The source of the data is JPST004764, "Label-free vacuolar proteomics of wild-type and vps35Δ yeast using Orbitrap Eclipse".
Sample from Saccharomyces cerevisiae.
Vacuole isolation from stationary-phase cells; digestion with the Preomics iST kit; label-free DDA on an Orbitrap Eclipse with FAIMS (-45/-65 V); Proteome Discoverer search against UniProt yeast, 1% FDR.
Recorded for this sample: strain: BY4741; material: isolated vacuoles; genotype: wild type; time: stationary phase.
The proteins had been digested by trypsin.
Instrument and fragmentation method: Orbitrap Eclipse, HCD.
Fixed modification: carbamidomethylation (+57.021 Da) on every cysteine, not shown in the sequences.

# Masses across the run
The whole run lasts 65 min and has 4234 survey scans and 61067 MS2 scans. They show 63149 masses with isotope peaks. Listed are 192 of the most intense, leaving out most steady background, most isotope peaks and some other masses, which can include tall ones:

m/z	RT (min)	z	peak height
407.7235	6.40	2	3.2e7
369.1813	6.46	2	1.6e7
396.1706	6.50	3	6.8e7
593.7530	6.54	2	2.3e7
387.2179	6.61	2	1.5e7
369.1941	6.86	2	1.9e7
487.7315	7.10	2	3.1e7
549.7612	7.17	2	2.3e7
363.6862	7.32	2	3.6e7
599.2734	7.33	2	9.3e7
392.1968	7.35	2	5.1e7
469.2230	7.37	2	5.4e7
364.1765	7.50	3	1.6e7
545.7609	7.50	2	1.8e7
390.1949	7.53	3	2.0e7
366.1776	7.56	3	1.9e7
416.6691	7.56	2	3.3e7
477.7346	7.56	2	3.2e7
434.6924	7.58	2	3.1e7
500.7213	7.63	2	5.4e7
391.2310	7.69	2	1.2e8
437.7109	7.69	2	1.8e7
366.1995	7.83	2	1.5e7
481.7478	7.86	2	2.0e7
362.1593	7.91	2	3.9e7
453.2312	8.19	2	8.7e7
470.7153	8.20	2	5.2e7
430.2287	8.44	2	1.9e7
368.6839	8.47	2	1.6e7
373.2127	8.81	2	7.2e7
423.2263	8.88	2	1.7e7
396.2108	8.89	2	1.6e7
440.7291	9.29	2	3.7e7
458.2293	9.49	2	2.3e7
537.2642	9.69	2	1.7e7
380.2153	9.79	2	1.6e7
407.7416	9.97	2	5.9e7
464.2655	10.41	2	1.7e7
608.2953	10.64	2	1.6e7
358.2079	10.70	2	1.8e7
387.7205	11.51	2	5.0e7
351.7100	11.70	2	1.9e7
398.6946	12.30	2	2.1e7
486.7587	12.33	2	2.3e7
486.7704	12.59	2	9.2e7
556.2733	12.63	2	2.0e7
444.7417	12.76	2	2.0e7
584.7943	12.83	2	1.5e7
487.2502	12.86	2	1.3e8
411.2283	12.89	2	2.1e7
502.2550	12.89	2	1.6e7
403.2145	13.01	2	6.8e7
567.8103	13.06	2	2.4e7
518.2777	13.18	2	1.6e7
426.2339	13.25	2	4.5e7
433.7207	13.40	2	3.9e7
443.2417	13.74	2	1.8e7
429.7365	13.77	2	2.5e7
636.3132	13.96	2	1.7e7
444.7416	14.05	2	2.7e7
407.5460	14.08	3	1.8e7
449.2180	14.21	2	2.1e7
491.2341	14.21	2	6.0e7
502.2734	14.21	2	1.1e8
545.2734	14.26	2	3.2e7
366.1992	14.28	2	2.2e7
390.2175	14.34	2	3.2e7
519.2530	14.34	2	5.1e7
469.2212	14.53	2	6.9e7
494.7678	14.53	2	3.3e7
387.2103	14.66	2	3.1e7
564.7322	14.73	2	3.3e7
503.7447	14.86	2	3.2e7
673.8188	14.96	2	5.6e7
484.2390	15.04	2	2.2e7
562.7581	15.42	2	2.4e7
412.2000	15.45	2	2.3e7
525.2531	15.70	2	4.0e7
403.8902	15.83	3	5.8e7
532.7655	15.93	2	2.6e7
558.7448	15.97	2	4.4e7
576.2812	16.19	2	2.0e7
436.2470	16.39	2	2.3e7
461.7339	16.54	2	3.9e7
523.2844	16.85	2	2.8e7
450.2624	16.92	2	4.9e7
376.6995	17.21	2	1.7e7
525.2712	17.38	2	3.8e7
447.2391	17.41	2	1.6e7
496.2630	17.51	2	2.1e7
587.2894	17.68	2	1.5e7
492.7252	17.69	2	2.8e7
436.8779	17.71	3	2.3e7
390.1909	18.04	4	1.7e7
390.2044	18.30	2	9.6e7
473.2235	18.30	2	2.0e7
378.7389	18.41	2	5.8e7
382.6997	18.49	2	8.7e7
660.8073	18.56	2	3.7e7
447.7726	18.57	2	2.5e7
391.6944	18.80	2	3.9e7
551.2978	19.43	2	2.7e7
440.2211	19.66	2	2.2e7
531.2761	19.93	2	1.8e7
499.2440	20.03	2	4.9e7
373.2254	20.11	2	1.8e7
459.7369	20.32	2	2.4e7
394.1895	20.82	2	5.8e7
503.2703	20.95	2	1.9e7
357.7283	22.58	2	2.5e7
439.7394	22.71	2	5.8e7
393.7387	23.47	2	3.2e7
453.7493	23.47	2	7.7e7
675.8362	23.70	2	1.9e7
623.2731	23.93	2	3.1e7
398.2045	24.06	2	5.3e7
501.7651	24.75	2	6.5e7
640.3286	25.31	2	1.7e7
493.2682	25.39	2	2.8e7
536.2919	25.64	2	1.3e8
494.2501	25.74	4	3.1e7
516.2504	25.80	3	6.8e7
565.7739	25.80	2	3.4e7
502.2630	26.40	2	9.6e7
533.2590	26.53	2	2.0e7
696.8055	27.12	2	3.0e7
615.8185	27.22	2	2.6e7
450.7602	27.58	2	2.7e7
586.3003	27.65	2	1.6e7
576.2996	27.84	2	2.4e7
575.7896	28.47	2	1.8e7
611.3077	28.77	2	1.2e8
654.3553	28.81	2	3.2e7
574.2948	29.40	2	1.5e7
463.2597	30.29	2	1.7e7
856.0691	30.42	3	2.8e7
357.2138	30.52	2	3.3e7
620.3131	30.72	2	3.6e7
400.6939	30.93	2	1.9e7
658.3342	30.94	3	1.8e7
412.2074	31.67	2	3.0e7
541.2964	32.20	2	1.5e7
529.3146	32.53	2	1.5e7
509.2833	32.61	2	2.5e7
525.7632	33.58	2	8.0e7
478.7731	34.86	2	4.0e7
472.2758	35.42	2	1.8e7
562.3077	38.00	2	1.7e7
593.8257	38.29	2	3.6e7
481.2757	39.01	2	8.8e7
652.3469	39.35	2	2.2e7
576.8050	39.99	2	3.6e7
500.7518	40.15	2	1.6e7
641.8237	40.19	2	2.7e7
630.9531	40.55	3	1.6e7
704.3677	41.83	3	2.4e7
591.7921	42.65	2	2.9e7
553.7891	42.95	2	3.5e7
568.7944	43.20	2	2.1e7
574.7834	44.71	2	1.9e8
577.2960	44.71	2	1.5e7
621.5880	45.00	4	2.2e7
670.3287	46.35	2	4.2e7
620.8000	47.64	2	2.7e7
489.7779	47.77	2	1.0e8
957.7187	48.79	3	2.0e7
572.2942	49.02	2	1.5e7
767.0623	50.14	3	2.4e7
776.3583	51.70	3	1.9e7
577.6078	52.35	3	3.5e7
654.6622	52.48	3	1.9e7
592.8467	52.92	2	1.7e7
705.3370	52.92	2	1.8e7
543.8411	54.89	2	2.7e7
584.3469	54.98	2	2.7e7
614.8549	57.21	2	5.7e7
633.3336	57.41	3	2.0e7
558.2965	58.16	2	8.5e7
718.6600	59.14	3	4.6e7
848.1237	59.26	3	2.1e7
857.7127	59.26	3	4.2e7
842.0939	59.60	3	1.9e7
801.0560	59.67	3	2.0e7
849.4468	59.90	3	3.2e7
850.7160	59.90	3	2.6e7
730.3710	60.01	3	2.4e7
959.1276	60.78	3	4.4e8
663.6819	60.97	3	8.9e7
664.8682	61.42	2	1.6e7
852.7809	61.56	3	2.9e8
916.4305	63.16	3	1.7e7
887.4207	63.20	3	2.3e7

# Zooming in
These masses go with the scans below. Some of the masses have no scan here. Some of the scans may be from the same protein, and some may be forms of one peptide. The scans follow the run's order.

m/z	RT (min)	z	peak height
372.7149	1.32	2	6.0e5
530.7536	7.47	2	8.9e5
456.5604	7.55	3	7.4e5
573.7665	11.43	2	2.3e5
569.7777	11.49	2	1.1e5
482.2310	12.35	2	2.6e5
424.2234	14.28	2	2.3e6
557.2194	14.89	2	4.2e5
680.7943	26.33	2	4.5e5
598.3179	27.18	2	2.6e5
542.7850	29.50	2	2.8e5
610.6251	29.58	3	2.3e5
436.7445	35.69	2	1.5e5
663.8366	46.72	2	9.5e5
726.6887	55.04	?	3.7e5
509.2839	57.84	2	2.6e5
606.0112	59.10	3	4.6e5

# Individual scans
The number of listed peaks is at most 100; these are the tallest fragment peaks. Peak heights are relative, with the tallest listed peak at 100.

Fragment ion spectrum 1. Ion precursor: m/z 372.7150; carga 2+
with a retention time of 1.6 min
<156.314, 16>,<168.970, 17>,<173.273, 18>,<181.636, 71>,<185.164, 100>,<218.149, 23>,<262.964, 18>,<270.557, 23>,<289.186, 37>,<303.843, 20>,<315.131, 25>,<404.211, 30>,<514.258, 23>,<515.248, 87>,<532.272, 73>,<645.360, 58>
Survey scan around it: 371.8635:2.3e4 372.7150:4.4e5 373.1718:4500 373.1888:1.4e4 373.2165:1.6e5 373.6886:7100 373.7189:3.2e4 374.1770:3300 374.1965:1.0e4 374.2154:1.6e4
Likeliest peptide: VLQDAAK - secure
Protein: Heat shock protein 104 (HSP104, P31539)
Peak identities: 185.164 (a2); 515.248 (y5-NH3); 532.272 (y5); 645.360 (y6); 289.186 (y3); 404.211 (y4); 315.131 (internal QDA); 218.149 (y2); 514.258 (y5-H2O)

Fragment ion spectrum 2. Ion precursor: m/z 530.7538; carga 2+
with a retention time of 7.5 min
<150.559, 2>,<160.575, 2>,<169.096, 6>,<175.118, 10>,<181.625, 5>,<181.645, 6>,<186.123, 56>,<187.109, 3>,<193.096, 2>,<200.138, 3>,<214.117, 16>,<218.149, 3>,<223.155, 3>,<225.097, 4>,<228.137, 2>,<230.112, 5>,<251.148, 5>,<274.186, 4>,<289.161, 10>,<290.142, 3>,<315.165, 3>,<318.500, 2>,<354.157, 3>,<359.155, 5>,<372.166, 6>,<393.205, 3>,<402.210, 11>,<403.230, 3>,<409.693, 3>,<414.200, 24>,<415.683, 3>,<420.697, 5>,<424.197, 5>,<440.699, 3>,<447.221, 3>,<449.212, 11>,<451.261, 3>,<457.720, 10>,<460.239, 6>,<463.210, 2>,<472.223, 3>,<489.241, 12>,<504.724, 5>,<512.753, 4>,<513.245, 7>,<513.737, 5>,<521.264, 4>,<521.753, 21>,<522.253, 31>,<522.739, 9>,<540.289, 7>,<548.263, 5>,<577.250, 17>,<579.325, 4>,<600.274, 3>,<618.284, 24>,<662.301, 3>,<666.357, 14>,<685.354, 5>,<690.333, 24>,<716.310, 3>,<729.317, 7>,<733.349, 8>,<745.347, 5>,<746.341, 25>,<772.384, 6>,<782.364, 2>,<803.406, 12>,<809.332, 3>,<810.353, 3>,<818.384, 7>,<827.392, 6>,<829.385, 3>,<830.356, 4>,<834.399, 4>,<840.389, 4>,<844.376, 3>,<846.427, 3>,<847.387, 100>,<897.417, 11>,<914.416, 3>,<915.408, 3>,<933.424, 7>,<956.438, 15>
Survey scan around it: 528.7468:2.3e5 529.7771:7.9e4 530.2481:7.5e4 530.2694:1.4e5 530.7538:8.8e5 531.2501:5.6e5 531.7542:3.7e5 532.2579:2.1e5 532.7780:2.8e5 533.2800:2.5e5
Likeliest peptide: NVTQEAENR - secure
Protein: Chitobiosyldiphosphodolichol beta-mannosyltransferase (ALG1, P16661)
Peak identities: 847.387 (y7); 186.123 (a2); 746.341 (y6); 618.284 (y5); 521.753 (parent-H2O^2+); 214.117 (b2); 489.241 (y4); 175.118 (y1); 289.161 (y2); 729.317 (y6-NH3); 230.112 (internal TQ); 424.197 (y7^2+); 359.155 (internal TQE); 830.356 (y7-NH3); 315.165 (b3); 829.385 (y7-H2O); 600.274 (y5-H2O); 415.683 (y7-NH3^2+)
Likely co-fragmented peptide: QSLNATANDK, 2+, precursor 531.26. Ions: 447.221 (y4); 548.263 (y5); 733.349 (y7); 846.427 (y8); 915.408 (b9)

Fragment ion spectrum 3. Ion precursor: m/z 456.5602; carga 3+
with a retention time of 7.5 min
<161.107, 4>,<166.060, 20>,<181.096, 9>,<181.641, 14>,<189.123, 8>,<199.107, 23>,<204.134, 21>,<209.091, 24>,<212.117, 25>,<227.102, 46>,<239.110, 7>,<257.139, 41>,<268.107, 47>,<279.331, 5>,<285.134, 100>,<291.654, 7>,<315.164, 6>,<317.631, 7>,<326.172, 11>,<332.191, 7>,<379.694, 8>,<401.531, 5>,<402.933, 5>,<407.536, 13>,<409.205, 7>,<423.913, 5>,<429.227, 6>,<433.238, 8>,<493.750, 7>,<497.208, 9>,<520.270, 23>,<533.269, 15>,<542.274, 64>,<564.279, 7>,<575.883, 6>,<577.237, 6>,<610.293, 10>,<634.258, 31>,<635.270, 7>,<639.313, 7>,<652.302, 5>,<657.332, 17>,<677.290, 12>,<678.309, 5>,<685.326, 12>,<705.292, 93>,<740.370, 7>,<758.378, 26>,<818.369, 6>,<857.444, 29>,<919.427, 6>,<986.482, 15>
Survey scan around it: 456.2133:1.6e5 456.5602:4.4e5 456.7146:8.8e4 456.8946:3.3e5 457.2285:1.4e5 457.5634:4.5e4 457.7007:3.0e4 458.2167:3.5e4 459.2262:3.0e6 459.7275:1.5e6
Likeliest peptide: FHPEVTHSTQGK - secure
Protein: GMP synthase [glutamine-hydrolyzing] (GUA1, P38625)
Peak identities: 285.134 (b2); 542.274 (y10^2+); 227.102 (internal PE); 257.139 (a2); 857.444 (y8); 758.378 (y7); 209.091 (internal PE-H2O); 520.270 (y5); 199.107 (internal PE-CO); 204.134 (y2); 657.332 (y6); 533.269 (y10-H2O^2+); 986.482 (y9); 407.536 (y11^3+); 326.172 (internal PEV); 610.293 (b5); 433.238 (y4); 379.694 (y7^2+); 493.750 (y9^2+); 332.191 (y3); 564.279 (internal PEVTH); 639.313 (y6-H2O); 740.370 (y7-H2O); 315.164 (y3-NH3); 429.227 (y8^2+)

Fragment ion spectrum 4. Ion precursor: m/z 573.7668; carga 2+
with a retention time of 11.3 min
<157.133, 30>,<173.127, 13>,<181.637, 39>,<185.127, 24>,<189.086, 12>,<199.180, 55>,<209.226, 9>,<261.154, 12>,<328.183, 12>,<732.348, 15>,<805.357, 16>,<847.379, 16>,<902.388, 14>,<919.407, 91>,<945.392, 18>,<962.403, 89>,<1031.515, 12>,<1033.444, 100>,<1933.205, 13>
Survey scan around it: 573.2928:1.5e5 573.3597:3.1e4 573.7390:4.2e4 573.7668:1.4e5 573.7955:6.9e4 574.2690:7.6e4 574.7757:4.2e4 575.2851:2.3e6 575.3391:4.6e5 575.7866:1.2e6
Likeliest peptide: IADDNEDLNK - secure
Protein: Probable intramembrane protease YKL100C (YKL100C, P34248)
Peak identities: 1033.444 (y9); 962.403 (y8); 157.133 (a2); 185.127 (b2); 847.379 (y7); 732.348 (y6); 261.154 (y2)

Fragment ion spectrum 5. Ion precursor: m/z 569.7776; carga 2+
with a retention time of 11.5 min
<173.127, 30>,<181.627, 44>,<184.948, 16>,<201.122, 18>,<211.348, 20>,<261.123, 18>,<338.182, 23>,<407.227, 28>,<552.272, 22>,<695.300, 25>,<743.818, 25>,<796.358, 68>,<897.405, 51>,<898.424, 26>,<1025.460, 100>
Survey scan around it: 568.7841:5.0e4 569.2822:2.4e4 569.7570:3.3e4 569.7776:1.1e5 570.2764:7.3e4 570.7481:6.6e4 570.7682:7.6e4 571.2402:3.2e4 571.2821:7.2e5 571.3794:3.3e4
Likeliest peptide: IGATTNNEYR - secure
Protein: Heat shock protein 104 (HSP104, P31539)
Peak identities: 1025.460 (y9); 796.358 (y6); 897.405 (y7); 338.182 (y2)

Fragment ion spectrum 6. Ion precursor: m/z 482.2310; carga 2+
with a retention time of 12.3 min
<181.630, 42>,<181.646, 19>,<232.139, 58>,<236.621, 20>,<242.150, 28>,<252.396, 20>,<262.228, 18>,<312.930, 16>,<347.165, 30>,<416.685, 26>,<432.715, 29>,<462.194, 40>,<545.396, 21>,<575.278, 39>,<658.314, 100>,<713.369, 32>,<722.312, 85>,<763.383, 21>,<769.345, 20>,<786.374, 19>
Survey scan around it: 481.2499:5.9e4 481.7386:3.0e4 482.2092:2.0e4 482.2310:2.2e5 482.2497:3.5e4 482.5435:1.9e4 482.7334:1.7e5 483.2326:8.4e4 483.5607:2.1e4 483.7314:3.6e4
Likeliest peptide: LQM[Oxidation]LDDGR - secure
Protein: Heat shock protein 104 (HSP104, P31539)
Peak identities: 658.314 (y6-CH4SO); 722.312 (y6); 232.139 (y2); 462.194 (y4); 575.278 (y5); 347.165 (y3); 242.150 (b2); 416.685 (y7-H2O^2+); 786.374 (y7-CH4SO)

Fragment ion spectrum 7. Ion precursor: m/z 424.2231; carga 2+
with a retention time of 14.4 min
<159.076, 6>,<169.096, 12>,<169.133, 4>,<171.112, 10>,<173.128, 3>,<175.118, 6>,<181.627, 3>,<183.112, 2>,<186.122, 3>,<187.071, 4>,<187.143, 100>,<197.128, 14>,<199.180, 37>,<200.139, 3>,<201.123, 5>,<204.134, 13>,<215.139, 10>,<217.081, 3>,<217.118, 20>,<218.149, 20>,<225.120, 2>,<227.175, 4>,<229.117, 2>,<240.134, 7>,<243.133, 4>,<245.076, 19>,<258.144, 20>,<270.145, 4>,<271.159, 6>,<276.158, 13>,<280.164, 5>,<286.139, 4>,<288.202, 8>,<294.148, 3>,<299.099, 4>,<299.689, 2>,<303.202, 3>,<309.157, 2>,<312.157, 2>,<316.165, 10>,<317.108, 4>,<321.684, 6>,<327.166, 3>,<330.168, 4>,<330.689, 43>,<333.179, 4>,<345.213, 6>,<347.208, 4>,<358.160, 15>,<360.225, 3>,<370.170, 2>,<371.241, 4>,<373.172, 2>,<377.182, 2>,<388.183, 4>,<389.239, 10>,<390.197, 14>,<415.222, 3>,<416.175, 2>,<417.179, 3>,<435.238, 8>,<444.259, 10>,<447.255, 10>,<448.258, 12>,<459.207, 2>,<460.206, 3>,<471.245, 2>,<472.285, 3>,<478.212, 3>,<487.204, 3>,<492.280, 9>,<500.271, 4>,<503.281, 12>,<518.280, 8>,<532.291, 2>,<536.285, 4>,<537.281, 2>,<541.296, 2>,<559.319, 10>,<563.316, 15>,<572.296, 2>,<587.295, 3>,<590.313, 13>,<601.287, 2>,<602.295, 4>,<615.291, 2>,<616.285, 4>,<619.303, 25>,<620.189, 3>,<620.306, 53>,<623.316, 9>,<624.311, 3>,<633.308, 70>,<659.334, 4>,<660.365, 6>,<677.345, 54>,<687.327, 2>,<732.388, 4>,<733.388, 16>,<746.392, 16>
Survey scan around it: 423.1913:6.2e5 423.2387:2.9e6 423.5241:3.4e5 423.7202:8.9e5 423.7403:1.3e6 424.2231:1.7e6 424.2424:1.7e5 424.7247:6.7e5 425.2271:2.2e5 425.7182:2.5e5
Likeliest peptide: TLDEIEK - favoured; alternatively TIDELEK - outside chance
Leucine and isoleucine cannot be told apart here.
Protein: Probable intramembrane protease YKL100C (YKL100C, P34248) (or a close relative)
Peak identities for the leading candidate: 187.143 (a2); 633.308 (y5); 258.144 (y2-H2O); 746.392 (y6); 358.160 (internal LDE); 197.128 (b2-H2O); 276.158 (y2); 389.239 (y3); 215.139 (b2); 518.280 (y4); 330.168 (b3); 616.285 (y5-NH3); 500.271 (y4-H2O); 487.204 (internal DEIE); 415.222 (parent-H2O^2+); 312.157 (b3-H2O); 459.207 (b4); 572.296 (b5); 471.245 (internal LDEI)

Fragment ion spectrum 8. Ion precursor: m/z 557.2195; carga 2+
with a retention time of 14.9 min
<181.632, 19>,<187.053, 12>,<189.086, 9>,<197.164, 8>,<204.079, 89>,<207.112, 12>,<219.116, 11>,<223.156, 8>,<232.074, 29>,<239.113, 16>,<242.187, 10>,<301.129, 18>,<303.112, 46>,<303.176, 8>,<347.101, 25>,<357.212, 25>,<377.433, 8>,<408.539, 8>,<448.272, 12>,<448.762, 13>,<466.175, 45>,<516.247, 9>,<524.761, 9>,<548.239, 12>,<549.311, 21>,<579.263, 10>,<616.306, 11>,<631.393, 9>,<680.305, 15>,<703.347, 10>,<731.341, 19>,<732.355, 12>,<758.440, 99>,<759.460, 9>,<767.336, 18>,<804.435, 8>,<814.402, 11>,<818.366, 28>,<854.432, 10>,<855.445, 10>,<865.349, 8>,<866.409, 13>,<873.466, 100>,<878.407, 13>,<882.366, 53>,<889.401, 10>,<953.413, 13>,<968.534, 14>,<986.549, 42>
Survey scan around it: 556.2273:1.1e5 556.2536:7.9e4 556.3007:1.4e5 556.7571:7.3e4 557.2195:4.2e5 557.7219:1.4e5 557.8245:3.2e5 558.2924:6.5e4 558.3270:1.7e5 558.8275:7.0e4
Likeliest peptide: CADSTIYHM[Oxidation] - secure
Protein: Ceramide synthase subunit LIP1 (LIP1, Q03579)
Peak identities: 204.079 (a2); 882.366 (y7); 303.112 (y2); 466.175 (y3); 232.074 (b2); 818.366 (y7-CH4SO); 347.101 (b3); 767.336 (y6); 239.113 (y2-CH4SO); 680.305 (y5); 616.306 (y5-CH4SO); 889.401 (y8-CH4SO); 579.263 (y4)

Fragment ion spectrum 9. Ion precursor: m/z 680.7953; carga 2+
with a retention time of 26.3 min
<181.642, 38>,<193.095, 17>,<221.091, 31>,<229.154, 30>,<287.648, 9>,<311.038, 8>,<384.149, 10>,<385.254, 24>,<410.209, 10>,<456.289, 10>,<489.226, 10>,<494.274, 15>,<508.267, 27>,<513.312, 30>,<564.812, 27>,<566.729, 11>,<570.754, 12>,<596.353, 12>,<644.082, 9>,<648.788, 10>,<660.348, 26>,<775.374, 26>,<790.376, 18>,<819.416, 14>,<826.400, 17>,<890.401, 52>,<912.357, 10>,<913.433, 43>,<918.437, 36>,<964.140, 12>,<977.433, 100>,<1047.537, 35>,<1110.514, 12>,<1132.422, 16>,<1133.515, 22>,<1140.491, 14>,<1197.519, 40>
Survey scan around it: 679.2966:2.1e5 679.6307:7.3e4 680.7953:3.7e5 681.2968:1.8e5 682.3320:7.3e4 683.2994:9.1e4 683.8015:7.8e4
Likeliest peptide: YGYSDDM[Oxidation]GARPL - secure
Protein: Heat shock protein 104 (HSP104, P31539)
Peak identities: 977.433 (y9); 890.401 (y8); 913.433 (y9-CH4SO); 1197.519 (y11); 221.091 (b2); 229.154 (y2); 513.312 (y5); 775.374 (y7); 660.348 (y6); 385.254 (y3); 1133.515 (y11-CH4SO); 826.400 (y8-CH4SO); 193.095 (a2); 1132.422 (b10); 1140.491 (y10); 570.754 (y10^2+); 596.353 (y6-CH4SO); 456.289 (y4); 489.226 (y9^2+); 384.149 (b3)

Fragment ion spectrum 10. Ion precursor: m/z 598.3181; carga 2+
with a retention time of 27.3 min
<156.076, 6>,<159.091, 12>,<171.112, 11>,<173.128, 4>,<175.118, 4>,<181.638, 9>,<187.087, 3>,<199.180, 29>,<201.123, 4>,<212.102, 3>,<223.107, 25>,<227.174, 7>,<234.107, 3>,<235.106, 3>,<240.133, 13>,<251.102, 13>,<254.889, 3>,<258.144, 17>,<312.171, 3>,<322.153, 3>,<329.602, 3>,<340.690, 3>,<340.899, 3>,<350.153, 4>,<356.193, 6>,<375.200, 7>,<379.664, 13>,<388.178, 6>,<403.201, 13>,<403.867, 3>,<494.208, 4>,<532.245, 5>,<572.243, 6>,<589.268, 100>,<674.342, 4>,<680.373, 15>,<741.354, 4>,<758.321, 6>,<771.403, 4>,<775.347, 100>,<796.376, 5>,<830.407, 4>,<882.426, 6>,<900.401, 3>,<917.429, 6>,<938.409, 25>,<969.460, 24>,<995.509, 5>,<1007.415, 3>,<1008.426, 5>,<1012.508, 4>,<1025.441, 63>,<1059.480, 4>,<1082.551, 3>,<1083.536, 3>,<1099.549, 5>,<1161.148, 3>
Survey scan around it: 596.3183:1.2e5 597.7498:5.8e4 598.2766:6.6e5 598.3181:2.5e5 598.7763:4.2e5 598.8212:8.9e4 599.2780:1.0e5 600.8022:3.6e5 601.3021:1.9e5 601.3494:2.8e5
Likeliest peptide: IISSDPNITVH - probable
Protein: Chitobiosyldiphosphodolichol beta-mannosyltransferase (ALG1, P16661)
Peak identities: 199.180 (a2); 969.460 (y9); 680.373 (y6); 227.174 (b2); 356.193 (y3); 882.426 (y8); 156.076 (y1); 1082.551 (y10); 340.690 (y6^2+)

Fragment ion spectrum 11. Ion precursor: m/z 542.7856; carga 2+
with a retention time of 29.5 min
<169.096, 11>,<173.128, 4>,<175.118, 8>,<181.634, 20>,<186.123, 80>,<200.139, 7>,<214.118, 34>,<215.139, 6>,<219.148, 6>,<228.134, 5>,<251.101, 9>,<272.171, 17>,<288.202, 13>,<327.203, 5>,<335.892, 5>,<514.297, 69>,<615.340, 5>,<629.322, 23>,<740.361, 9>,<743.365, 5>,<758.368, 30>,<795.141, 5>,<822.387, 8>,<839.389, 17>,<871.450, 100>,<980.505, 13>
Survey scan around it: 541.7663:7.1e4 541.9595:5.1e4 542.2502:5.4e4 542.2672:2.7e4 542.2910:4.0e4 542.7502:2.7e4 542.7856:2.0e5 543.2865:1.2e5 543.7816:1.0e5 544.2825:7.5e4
Likeliest peptide: NVLEDPELR - secure
Protein: Monothiol glutaredoxin-5, mitochondrial (GRX5, Q02784)
Peak identities: 871.450 (y7); 186.123 (a2); 514.297 (y4); 214.118 (b2); 758.368 (y6); 629.322 (y5); 288.202 (y2); 740.361 (y6-H2O); 175.118 (y1); 327.203 (b3)

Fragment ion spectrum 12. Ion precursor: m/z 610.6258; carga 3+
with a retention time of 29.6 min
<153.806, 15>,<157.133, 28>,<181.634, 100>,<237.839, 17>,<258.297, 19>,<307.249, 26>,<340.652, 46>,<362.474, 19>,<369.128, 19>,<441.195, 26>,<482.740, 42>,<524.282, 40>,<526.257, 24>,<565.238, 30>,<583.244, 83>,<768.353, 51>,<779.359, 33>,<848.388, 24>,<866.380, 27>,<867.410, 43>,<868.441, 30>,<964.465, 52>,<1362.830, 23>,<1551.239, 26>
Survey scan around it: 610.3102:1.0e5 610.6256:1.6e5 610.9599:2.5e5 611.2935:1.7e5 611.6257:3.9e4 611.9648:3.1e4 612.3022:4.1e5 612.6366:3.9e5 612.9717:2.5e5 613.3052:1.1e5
Likeliest peptide: SGHETAPVSPVEDPLHAS - probable
Protein: Chitin biosynthesis protein CHS5 (CHS5, Q12114)
Peak identities: 583.244 (b6); 964.465 (y9); 768.353 (y7); 340.652 (b7^2+); 867.410 (y8); 482.740 (y9^2+); 524.282 (y5); 779.359 (b8); 565.238 (b6-H2O); 441.195 (internal PVED); 848.388 (b9-H2O); 526.257 (y10^2+)

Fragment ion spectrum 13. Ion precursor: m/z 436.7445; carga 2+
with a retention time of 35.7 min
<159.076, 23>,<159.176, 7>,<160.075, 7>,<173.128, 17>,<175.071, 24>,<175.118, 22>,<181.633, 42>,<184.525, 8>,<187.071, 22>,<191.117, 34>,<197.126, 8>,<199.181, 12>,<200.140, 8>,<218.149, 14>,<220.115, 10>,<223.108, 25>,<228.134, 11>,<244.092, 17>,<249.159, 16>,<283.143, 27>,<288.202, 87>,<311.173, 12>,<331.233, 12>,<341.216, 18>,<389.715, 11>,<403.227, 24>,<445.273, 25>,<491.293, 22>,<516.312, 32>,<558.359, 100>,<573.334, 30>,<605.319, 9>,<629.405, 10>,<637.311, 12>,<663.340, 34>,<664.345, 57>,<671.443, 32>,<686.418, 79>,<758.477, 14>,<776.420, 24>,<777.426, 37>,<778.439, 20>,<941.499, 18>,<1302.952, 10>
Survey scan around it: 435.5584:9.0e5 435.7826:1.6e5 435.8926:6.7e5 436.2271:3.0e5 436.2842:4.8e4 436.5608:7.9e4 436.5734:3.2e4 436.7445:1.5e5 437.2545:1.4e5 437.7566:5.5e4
Likeliest peptide: GEGLLDLR - secure
Protein: 2-hydroxy-palmitic acid dioxygenase MPO1 (MPO1, P25338)
Peak identities: 288.202 (y2); 686.418 (y6); 516.312 (y4); 403.227 (y3); 159.076 (a2); 175.118 (y1); 187.071 (b2); 244.092 (b3)

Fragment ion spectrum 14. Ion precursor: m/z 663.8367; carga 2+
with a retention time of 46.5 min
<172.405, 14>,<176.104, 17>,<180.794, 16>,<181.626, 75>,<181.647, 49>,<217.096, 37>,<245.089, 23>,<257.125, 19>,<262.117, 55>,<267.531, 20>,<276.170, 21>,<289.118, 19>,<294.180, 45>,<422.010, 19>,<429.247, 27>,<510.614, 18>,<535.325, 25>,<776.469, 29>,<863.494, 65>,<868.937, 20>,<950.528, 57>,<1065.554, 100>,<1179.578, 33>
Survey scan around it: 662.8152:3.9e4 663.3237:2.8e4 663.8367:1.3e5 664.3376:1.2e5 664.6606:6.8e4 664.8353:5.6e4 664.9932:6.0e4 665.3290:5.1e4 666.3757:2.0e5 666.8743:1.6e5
Likeliest peptide: FNDSSIQQIFK - secure
Protein: Heat shock protein 104 (HSP104, P31539)
Peak identities: 1065.554 (y9); 863.494 (y7); 950.528 (y8); 262.117 (b2); 294.180 (y2); 776.469 (y6); 535.325 (y4); 245.089 (b2-NH3); 276.170 (y2-H2O); 257.125 (internal QQ)

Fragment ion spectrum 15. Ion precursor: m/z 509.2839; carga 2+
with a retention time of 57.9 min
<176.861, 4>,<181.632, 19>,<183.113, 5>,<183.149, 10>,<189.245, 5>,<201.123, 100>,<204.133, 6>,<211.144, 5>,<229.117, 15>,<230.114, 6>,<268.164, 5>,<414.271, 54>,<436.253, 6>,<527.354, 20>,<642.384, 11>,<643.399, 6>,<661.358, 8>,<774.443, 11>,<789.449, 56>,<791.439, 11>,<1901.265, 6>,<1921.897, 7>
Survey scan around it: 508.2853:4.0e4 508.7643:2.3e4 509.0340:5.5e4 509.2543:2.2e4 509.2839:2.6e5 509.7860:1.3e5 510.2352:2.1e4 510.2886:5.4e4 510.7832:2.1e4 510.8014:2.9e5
Likeliest peptide: unidentified

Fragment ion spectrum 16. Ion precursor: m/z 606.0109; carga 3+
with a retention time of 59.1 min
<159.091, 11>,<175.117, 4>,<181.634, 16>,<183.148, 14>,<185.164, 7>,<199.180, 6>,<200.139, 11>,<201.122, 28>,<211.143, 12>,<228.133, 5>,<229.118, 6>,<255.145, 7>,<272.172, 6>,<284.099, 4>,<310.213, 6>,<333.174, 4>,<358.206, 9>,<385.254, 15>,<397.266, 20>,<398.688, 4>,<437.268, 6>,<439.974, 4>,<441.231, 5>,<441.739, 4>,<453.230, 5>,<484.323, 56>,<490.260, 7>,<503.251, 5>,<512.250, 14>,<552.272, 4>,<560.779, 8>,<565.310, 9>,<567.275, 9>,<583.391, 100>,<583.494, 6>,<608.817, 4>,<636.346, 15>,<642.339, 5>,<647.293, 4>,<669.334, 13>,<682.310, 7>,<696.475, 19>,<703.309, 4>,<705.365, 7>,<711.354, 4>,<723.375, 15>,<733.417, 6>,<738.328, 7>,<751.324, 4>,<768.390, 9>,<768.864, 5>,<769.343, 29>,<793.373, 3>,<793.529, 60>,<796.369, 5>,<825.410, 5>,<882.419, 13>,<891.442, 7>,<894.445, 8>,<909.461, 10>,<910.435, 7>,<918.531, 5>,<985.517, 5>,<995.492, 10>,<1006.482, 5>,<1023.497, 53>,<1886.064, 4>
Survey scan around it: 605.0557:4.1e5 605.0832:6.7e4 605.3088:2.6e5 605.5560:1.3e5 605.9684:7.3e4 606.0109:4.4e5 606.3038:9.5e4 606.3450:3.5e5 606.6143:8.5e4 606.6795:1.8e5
Likeliest peptide: NLSHLASWNPLVVLPR - secure
Protein: Probable intramembrane protease YKL100C (YKL100C, P34248)
Peak identities: 583.391 (y5); 793.529 (y7); 484.323 (y4); 1023.497 (b9); 201.122 (internal LS); 397.266 (y7^2+); 696.475 (y6); 723.375 (b7); 636.346 (b6); 385.254 (y3); 183.148 (internal PL-CO); 512.250 (b9^2+); 211.143 (internal PL); 159.091 (immonium W); 200.139 (a2); 909.461 (b8); 565.310 (b5); 560.779 (b10^2+); 255.145 (y2-NH3); 891.442 (b8-H2O); 705.365 (b7-H2O); 272.172 (y2); 310.213 (internal PLV); 503.251 (b9-H2O^2+); 1006.482 (b9-NH3); 228.133 (b2); 552.272 (b10-NH3^2+); 175.117 (y1); 608.817 (b11-NH3^2+)

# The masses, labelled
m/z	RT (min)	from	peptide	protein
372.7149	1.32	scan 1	VLQDAAK	HSP104
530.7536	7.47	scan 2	NVTQEAENR	ALG1
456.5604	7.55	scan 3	FHPEVTHSTQGK	GUA1
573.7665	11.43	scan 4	IADDNEDLNK	YKL100C
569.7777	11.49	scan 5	IGATTNNEYR	HSP104
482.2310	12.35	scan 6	LQM[Oxidation]LDDGR	HSP104
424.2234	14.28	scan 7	TLDEIEK (I or L uncertain)	YKL100C (or a close relative)
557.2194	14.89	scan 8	CADSTIYHM[Oxidation]	LIP1
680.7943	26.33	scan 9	YGYSDDM[Oxidation]GARPL	HSP104
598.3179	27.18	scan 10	IISSDPNITVH	ALG1
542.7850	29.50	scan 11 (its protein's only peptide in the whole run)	NVLEDPELR	GRX5 (rests on one peptide)
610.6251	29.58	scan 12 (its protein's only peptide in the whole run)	SGHETAPVSPVEDPLHAS	CHS5 (rests on one peptide)
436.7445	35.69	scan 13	GEGLLDLR	MPO1
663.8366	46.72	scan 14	FNDSSIQQIFK	HSP104
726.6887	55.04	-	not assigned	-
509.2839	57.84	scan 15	not assigned	-
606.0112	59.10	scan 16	NLSHLASWNPLVVLPR	YKL100C

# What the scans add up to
- Scans 1, 5, 6, 9 and 14: 5 peptides of Heat shock protein 104 (HSP104, P31539). These scans cover residues 95-101, 121-131, 313-322, 700-707 and 817-828 of its 908 residues.
- Scans 2 and 10: 2 peptides of Chitobiosyldiphosphodolichol beta-mannosyltransferase (ALG1, P16661). These scans cover residues 82-92 and 425-433 of its 449 residues.
- Scans 4, 7 and 16: 3 peptides of Probable intramembrane protease YKL100C (YKL100C, P34248). These scans cover residues 217-232, 237-246 and 269-275 of its 587 residues. 1 of the peptides could also come from a close relative.